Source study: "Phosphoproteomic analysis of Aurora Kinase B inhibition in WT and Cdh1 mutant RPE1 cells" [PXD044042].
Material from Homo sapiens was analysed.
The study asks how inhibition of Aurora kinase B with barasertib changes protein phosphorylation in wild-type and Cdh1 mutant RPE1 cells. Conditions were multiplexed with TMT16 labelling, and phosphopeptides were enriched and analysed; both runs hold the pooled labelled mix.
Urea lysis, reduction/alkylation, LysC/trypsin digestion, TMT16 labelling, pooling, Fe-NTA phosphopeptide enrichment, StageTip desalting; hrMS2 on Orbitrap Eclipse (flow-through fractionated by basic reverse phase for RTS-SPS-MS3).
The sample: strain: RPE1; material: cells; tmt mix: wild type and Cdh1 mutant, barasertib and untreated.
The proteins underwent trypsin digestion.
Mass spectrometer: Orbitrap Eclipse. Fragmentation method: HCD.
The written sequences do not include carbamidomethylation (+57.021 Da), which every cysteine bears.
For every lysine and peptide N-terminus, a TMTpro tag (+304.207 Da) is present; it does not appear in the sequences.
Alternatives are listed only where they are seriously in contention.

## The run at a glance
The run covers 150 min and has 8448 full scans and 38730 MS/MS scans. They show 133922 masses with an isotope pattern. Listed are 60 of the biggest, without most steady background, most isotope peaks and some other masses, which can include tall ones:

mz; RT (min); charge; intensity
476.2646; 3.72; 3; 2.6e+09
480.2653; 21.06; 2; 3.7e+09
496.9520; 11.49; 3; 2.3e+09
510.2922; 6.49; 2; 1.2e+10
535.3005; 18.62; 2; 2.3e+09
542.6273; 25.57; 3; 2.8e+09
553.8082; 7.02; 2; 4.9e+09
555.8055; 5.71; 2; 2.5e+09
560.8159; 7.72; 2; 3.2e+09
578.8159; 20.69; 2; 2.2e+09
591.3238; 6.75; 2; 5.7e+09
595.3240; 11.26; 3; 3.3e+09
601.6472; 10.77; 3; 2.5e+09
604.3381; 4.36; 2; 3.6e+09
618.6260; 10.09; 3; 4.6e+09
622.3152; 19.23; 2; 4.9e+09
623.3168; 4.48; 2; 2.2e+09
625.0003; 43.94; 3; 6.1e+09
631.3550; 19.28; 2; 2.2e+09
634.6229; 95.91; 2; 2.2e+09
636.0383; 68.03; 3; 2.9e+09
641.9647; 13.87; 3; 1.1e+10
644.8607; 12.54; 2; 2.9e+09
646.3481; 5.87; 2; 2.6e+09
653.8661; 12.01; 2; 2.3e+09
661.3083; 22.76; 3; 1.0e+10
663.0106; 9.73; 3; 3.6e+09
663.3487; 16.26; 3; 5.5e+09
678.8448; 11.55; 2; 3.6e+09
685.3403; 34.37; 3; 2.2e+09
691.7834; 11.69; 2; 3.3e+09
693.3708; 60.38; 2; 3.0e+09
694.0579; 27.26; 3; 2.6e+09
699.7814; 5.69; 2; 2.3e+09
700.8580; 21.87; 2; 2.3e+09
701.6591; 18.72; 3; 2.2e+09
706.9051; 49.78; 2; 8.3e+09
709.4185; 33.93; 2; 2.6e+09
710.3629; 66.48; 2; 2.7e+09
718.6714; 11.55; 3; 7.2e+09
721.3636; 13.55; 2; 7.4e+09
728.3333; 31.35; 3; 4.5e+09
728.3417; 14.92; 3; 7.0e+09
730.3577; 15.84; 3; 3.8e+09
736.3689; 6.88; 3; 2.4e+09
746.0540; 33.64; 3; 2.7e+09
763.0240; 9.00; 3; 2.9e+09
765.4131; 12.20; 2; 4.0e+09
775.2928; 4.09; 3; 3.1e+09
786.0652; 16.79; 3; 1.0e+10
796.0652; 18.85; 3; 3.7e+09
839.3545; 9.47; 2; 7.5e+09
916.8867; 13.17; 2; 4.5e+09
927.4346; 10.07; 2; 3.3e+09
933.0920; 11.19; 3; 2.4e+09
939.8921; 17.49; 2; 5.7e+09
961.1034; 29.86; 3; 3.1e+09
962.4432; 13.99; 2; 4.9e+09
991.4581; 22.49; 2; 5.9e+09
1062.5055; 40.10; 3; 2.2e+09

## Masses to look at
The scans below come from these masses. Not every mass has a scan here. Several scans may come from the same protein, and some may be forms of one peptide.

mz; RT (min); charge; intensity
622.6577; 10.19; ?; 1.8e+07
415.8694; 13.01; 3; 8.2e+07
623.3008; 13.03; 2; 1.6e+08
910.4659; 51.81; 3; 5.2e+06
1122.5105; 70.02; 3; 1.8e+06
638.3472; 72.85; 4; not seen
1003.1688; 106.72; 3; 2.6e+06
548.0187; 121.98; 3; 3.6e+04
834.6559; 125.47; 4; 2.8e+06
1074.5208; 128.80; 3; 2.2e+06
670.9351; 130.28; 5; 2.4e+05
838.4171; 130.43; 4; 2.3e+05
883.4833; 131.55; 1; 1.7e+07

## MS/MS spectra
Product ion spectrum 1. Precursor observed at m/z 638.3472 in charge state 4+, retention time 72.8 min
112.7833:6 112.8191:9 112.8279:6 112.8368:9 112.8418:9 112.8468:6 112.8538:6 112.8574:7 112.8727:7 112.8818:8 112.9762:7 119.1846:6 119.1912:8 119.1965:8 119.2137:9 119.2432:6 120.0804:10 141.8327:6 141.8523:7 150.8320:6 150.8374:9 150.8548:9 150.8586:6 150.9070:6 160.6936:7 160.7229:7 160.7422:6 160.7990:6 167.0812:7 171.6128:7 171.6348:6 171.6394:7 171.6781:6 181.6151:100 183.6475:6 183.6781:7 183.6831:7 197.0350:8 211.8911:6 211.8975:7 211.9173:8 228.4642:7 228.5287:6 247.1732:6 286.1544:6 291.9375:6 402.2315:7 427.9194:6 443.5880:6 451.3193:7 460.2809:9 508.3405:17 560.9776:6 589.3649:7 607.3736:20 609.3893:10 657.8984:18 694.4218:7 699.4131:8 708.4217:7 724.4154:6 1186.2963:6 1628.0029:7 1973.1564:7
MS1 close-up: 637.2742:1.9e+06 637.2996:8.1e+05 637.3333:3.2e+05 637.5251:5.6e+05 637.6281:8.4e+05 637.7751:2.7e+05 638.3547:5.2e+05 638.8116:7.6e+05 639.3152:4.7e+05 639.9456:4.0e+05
Candidate sequences: not identified

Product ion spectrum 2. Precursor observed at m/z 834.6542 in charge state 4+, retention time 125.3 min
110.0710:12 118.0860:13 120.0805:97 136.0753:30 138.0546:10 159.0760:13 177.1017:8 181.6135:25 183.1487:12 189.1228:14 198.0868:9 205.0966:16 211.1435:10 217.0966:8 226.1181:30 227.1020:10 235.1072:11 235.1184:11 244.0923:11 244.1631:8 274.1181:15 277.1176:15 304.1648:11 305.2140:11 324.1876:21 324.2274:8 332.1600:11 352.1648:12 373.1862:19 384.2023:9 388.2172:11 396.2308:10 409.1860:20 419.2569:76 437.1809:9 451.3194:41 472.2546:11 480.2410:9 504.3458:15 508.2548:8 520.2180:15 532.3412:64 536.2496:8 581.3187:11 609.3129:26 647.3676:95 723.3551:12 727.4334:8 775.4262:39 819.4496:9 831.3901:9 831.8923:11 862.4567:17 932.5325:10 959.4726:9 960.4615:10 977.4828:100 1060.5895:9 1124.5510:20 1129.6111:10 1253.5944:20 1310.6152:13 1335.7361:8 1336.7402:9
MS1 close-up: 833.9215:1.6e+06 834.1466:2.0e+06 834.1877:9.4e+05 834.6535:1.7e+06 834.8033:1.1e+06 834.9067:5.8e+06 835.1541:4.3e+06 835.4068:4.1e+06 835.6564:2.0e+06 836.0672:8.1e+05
Candidate sequences:
#1 NIDQSDFEGFS(+79.97)YVNPQFVHPILQSAV, 75%
#2 NIDQSDFEGFSY(+79.97)VNPQFVHPILQSAV, 20%
Too few site-determining ions to place the modification firmly.
Peak identities (top candidate):
110.0710	imm. H
118.0860	y1+
120.0805	imm. F
136.0753	imm. Y
159.0760	int(SA)
177.1017	int(GF-CO)
183.1487	int(PI-CO)
189.1228	y2+
205.0966	int(GF)
211.1435	int(PI)
226.1181	int(PQ)
235.1184	int(HP)
244.0923	int(DQ)
277.1176	int(FE)
305.2140	whole tag
324.2274	int(PIL)
373.1862	int(PQF)
384.2023	int(FVH)
419.2569	b1+
472.2546	int(PQFV)
504.3458	a2+
532.3412	b2+
609.3129	int(PQFVH)
647.3676	b3+
727.4334	y7+
775.4262	b4+
862.4567	b5+
959.4726	b6-H2O+
960.4615	b6-NH3+
977.4828	b6+
1124.5510	b7+
1253.5944	b8+
1310.6152	b9+
1335.7361	y12+
1336.7402	y12+ iso1

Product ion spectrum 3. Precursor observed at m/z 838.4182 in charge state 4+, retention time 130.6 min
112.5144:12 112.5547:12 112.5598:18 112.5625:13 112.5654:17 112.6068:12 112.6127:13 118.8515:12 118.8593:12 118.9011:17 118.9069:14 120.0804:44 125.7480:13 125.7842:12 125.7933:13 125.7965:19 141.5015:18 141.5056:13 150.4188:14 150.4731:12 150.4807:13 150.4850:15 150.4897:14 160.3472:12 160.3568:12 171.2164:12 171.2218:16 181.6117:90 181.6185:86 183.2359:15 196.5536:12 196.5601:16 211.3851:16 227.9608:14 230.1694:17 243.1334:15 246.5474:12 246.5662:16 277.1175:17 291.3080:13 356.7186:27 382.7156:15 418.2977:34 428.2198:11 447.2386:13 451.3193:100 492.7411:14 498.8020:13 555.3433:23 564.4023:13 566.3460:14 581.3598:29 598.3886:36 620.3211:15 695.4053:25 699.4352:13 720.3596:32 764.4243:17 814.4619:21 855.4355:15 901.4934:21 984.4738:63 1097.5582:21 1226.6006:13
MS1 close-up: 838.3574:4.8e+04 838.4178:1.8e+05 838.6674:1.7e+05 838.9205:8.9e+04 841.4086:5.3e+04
Candidate sequences:
#1 IYNCELENVAEFEGLTDFSDTFK as its M+1 isotope, 99%
Peak identities:
120.0804	imm. F
418.2977	b1+
451.3193	y1+
581.3598	b2+
598.3886	y2+
695.4053	b3+
699.4352	y3+
814.4619	y4+
855.4355	b4+
901.4934	y5+
984.4738	b5+
1097.5582	b6+
1226.6006	b7+

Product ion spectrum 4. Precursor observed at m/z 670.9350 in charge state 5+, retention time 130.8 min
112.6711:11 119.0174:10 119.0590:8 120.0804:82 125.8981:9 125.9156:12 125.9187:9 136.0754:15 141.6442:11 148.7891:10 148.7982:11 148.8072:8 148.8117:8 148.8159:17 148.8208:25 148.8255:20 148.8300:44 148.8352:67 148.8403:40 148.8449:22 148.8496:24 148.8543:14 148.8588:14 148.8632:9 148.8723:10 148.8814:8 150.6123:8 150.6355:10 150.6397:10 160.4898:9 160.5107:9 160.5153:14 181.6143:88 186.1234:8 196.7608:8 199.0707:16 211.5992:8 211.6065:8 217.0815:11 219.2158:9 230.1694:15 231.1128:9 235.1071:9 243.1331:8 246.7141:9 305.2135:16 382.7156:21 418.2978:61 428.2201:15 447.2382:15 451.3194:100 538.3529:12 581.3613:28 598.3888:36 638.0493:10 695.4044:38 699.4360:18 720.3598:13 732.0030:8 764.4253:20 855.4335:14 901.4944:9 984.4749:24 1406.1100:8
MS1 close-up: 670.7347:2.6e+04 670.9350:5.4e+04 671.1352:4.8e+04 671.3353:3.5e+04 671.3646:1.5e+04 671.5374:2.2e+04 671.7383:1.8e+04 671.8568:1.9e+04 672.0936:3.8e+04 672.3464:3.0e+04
Candidate sequences:
#1 IYNCELENVAEFEGLTDFSDTFK as its M+1 isotope, 90%
Peak identities:
120.0804	imm. F
136.0754	imm. Y
305.2135	whole tag
418.2978	b1+
451.3194	y1+
581.3613	b2+
598.3888	y2+
695.4044	b3+
699.4360	y3+
855.4335	b4+
901.4944	y5+
984.4749	b5+

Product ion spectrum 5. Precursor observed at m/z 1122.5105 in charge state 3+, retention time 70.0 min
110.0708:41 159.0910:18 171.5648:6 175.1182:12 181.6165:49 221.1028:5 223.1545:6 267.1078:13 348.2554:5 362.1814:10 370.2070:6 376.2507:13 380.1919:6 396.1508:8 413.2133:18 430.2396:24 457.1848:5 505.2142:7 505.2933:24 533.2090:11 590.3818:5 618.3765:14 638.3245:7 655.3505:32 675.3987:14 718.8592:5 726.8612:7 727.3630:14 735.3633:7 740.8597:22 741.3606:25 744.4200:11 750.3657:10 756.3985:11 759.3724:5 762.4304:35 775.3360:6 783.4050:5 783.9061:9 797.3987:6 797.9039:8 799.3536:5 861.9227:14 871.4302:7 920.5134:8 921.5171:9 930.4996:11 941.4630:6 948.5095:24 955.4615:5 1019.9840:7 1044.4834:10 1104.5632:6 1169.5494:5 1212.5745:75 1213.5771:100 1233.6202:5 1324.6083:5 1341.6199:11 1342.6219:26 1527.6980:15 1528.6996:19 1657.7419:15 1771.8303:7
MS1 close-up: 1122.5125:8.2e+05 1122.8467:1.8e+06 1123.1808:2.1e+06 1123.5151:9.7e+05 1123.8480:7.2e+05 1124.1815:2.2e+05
Candidate sequences:
#1 AELGSWSS(+79.97)QEHLEWEPACQTPQPSAR, 55%
#2 AELGSWS(+79.97)SQEHLEWEPACQTPQPSAR, 40%
Too few site-determining ions to place the modification firmly.
Peak identities (top candidate):
110.0708	imm. H
159.0910	imm. W
175.1182	y1+
267.1078	int(EH)
348.2554	a1+
362.1814	int(EHL-H2O)
376.2507	b1+
380.1919	int(EHL)
413.2133	y4-NH3+
430.2396	y4+
457.1848	int(PACQ)
505.2933	b2+
590.3818	a3+
618.3765	b3+
638.3245	y6-NH3+
655.3505	y6+
675.3987	b4+
744.4200	b5-H2O+
756.3985	y7+
762.4304	b5+
920.5134	a6+
921.5171	a6+ iso1
930.4996	b6-H2O+
948.5095	b6+
1044.4834	y9+
1104.5632	b8-H3PO4+
1212.5745	y11+
1213.5771	y11+ iso1
1341.6199	y12+
1527.6980	y13+
1528.6996	y13+ iso1

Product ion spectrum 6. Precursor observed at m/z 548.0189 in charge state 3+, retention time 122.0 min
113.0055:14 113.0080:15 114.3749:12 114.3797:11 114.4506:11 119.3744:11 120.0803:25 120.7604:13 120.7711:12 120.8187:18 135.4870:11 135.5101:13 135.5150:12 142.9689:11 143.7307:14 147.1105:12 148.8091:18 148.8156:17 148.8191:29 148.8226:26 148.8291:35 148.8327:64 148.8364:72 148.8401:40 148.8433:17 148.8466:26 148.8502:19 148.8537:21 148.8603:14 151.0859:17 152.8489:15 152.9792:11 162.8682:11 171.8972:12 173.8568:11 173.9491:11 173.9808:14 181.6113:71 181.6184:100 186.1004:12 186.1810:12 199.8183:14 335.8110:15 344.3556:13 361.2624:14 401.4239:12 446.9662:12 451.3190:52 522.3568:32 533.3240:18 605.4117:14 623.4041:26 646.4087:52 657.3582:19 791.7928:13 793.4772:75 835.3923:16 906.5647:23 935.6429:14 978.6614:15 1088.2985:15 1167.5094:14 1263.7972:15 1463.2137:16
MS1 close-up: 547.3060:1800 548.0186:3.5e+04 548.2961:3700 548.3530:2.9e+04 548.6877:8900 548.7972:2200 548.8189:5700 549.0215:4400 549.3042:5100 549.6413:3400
Candidate sequences:
#1 DLLFILTAK, 99%
Peak identities:
120.0803	imm. F
451.3190	y1+
522.3568	y2+
533.3240	b2+
623.4041	y3+
646.4087	b3+
793.4772	b4+
906.5647	b5+

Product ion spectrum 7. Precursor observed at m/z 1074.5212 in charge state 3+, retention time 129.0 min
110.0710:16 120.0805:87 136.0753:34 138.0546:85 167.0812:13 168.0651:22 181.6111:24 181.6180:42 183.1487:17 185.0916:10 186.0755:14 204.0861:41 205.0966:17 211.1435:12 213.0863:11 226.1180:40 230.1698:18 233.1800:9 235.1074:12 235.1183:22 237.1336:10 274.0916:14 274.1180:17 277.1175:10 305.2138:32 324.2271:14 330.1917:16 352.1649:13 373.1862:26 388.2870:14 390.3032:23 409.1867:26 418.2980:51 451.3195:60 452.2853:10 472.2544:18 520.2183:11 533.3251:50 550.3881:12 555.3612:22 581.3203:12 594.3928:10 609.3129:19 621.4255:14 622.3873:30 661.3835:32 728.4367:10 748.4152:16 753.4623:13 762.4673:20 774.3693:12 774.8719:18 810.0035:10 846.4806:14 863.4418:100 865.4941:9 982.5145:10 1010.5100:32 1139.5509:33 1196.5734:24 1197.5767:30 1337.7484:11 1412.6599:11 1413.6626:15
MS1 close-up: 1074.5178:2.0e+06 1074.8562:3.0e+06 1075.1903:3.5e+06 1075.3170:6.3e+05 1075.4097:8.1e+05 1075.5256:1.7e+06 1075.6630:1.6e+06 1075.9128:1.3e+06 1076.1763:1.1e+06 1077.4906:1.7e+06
Candidate sequences:
#1 IDQSDFEGFSYVNPQFVHPILQS(+79.97)AV, 85%
#2 something unlisted, 15%
Peak identities:
110.0710	imm. H
120.0805	imm. F
136.0753	imm. Y
305.2138	whole tag
324.2271	int(PIL)
373.1862	int(PQF)
390.3032	a1+
418.2980	b1+
452.2853	int(PILQ)
472.2544	int(PQFV)
533.3251	b2+
609.3129	int(PQFVH)
661.3835	b3+
748.4152	b4+
846.4806	y8-H3PO4+
863.4418	b5+
982.5145	a6+
1010.5100	b6+
1139.5509	b7+
1196.5734	b8+
1197.5767	b8+ iso1
1412.6599	b10-H2O+
1413.6626	b10-H2O+ iso1

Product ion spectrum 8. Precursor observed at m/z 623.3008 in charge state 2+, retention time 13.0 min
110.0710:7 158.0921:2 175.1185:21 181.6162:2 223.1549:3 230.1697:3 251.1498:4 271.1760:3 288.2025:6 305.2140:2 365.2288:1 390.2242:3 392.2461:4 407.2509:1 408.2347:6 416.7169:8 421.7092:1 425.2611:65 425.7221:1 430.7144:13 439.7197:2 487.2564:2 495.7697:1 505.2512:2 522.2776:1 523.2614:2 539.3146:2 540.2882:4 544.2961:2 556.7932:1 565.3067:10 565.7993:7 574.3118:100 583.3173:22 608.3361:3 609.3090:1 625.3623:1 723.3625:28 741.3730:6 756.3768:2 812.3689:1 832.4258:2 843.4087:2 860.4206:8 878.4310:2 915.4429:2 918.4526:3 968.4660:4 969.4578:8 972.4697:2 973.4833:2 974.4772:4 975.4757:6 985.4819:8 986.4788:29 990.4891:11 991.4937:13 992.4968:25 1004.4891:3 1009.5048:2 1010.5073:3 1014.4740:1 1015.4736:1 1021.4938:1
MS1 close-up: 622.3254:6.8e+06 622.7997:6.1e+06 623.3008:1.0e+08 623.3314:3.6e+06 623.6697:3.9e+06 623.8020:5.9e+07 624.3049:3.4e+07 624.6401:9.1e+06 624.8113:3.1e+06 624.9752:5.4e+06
Candidate sequences:
#1 SFS(+79.97)DHIR, 99%
Peak identities:
110.0710	imm. H
158.0921	y1-NH3+
175.1185	y1+
223.1549	int(HI-CO)
251.1498	int(HI)
271.1760	y2-NH3+
288.2025	y2+
305.2140	whole tag
392.2461	b1+
407.2509	y3-H2O+
408.2347	y3-NH3+
425.2611	y3+
430.7144	b5-H3PO4++
487.2564	b6-H3PO4++
522.2776	y4-H2O+
523.2614	y4-NH3+
539.3146	b2+
540.2882	y4+
574.3118	precursor-H3PO4++
608.3361	b3-H3PO4+
609.3090	y5-H3PO4+
723.3625	b4-H3PO4+
756.3768	y6-H3PO4+
860.4206	b5-H3PO4+

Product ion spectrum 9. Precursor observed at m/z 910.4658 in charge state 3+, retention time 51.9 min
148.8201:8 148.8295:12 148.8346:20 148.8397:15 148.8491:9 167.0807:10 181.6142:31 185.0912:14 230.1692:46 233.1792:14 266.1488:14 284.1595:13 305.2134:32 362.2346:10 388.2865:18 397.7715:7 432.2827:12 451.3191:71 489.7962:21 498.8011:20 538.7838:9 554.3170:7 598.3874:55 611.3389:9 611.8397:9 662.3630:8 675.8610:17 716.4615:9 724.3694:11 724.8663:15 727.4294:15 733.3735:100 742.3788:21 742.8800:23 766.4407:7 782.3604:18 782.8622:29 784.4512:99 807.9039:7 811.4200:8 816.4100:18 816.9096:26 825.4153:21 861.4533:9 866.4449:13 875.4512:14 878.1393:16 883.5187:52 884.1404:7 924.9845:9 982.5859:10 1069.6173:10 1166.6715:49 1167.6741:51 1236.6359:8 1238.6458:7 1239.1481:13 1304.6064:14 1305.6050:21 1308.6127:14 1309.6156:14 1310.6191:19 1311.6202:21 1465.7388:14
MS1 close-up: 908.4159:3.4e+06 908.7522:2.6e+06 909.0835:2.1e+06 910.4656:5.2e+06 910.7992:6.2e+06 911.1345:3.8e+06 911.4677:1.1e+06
Candidate sequences:
#1 GKS(+79.97)DENEDPSVVGEFK, 99%
Peak identities:
167.0807	int(PS-H2O)
185.0912	int(PS)
266.1488	int(PSV-H2O)
284.1595	int(PSV)
305.2134	whole tag
362.2346	b1+
397.7715	b2++
432.2827	b3-H3PO4++
451.3191	y1+
489.7962	b4-H3PO4++
538.7838	b4++
554.3170	b5-H3PO4++
598.3874	y2+
611.3389	b6-H3PO4++
611.8397	b6-H3PO4++ iso1
675.8610	b7-H3PO4++
727.4294	y3+
733.3735	b8-H3PO4++
766.4407	y4-H2O+
782.3604	b8++
782.8622	b8++ iso1
784.4512	y4+
825.4153	b10-H3PO4++
883.5187	y5+
982.5859	y6+
1069.6173	y7+
1166.6715	y8+
1167.6741	y8+ iso1
1465.7388	b8-H3PO4+

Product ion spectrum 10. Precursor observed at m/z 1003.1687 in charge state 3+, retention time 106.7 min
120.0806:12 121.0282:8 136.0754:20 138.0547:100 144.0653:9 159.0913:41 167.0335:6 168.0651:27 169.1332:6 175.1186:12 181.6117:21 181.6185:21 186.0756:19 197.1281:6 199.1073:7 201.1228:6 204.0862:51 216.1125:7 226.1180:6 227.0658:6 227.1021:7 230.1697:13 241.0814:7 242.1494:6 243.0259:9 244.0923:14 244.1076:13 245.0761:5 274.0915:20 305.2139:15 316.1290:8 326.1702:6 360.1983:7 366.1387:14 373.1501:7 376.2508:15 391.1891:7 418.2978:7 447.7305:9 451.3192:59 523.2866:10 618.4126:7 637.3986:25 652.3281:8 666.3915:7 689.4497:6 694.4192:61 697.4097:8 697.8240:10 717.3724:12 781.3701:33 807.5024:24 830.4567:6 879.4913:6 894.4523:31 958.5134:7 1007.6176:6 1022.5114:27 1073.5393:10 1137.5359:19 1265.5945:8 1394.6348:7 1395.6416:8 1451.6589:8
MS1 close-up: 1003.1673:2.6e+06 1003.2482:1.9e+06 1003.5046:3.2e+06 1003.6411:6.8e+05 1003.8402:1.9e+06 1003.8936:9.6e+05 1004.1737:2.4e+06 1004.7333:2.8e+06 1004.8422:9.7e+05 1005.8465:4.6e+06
Candidate sequences:
#1 AM(+15.99)EELQDQEGWEYASLIGWK, 99%
Peak identities:
136.0754	imm. Y
159.0913	imm. W
201.1228	int(SL)
216.1125	int(GW-CO)
242.1494	int(LQ)
244.0923	int(QD)
244.1076	int(GW)
305.2139	whole tag
316.1290	int(WE)
373.1501	int(EGW)
376.2508	b1+
451.3192	y1+
523.2866	b2+
637.3986	y2+
652.3281	b3+
694.4192	y3+
717.3724	b4-CH4SO+
781.3701	b4+
807.5024	y4+
830.4567	b5-CH4SO+
894.4523	b5+
958.5134	b6-CH4SO+
1007.6176	y6+
1022.5114	b6+
1073.5393	b7-CH4SO+
1137.5359	b7+
1265.5945	b8+
1394.6348	b9+
1395.6416	b9+ iso1
1451.6589	b10+

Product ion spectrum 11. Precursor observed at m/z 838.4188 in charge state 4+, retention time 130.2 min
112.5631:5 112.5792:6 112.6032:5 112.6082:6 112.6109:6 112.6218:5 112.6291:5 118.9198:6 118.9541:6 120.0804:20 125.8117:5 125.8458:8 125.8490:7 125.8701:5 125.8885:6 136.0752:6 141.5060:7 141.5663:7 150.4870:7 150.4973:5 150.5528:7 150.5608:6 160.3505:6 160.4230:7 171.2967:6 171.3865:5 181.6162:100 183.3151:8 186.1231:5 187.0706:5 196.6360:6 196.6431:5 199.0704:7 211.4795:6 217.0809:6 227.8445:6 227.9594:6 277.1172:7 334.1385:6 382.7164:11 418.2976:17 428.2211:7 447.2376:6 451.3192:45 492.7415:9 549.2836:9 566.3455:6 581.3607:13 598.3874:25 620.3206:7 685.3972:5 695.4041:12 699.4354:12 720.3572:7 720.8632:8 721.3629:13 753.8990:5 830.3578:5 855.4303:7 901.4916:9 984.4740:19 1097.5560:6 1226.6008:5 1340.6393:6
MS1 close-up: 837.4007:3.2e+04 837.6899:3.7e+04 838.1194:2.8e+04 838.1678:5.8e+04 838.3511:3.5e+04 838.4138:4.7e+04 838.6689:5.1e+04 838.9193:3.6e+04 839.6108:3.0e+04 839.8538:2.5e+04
Candidate sequences:
#1 IYNCELENVAEFEGLTDFSDTFK as its M+1 isotope, 99%
Peak identities:
120.0804	imm. F
136.0752	imm. Y
334.1385	int(FEG)
418.2976	b1+
451.3192	y1+
581.3607	b2+
598.3874	y2+
695.4041	b3+
699.4354	y3+
855.4303	b4+
901.4916	y5+
984.4740	b5+
1097.5560	b6+
1226.6008	b7+
1340.6393	b8+

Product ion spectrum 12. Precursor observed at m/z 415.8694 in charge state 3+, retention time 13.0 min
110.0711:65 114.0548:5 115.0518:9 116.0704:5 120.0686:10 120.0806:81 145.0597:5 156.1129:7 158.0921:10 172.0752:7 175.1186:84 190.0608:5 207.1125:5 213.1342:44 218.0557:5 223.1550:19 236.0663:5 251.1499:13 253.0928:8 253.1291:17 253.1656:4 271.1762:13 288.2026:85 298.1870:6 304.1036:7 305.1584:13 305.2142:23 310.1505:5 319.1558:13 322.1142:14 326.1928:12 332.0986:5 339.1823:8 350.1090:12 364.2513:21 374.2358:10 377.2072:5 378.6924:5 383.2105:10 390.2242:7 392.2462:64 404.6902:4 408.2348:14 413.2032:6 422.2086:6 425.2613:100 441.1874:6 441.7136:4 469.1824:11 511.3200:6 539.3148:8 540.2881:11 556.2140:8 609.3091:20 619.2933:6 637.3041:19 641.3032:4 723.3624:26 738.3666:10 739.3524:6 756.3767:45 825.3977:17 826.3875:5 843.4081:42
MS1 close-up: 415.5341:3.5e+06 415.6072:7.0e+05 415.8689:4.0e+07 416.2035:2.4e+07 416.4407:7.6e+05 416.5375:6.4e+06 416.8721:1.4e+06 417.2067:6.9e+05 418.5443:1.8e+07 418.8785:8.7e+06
Same neutral mass as scan 8, at another charge and at about the same time. Recurring here: that scan's b1+, b2+, y1+, y2+, y3+ and y4+.
Candidate sequences:
#1 SFS(+79.97)DHIR, 99%
Peak identities:
110.0711	imm. H
120.0806	imm. F
158.0921	y1-NH3+
175.1186	y1+
213.1342	y3++
223.1550	int(HI-CO)
251.1499	int(HI)
253.0928	int(DH)
271.1762	y2-NH3+
288.2026	y2+
305.1584	y5-H3PO4++
305.2142	whole tag
364.2513	a1+
378.6924	y6-H3PO4++
383.2105	precursor-H3PO4+++
392.2462	b1+
408.2348	y3-NH3+
425.2613	y3+
511.3200	a2+
539.3148	b2+
540.2881	y4+
609.3091	y5-H3PO4+
723.3624	b4-H3PO4+
756.3767	y6-H3PO4+

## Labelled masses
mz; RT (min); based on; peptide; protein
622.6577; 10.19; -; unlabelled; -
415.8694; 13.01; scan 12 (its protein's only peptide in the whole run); SFS(+79.97)DHIR; DLC1 (rests on one peptide)
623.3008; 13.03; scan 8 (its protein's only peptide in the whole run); SFS(+79.97)DHIR; DLC1 (rests on one peptide)
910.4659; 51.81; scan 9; GKS(+79.97)DENEDPSVVGEFK; MYOF
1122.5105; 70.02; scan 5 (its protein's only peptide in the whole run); AELGSWSS(+79.97)QEHLEWEPACQTPQPSAR (site uncertain); KIFC3 (rests on one peptide)
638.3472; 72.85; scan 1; unlabelled; -
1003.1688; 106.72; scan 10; AM(+15.99)EELQDQEGWEYASLIGWK; MYOF
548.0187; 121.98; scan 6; DLLFILTAK; DDB1
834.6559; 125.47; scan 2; NIDQSDFEGFS(+79.97)YVNPQFVHPILQSAV (site uncertain); PRKCA
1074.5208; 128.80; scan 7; IDQSDFEGFSYVNPQFVHPILQS(+79.97)AV; PRKCA
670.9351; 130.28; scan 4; IYNCELENVAEFEGLTDFSDTFK as its M+1 isotope; MYOF
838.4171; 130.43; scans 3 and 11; IYNCELENVAEFEGLTDFSDTFK as its M+1 isotope; MYOF
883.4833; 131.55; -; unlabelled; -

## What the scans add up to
- Scans 2 and 7: 2 peptides of Protein kinase C alpha type (PRKCA, P17252). These scans cover residues 647-672 of its 672 residues.
- Scans 3, 4, 9, 10 and 11: 3 peptides of Myoferlin (MYOF, Q9NZM1). These scans cover residues 1041-1060, 1480-1502 and 1506-1521 of its 2061 residues.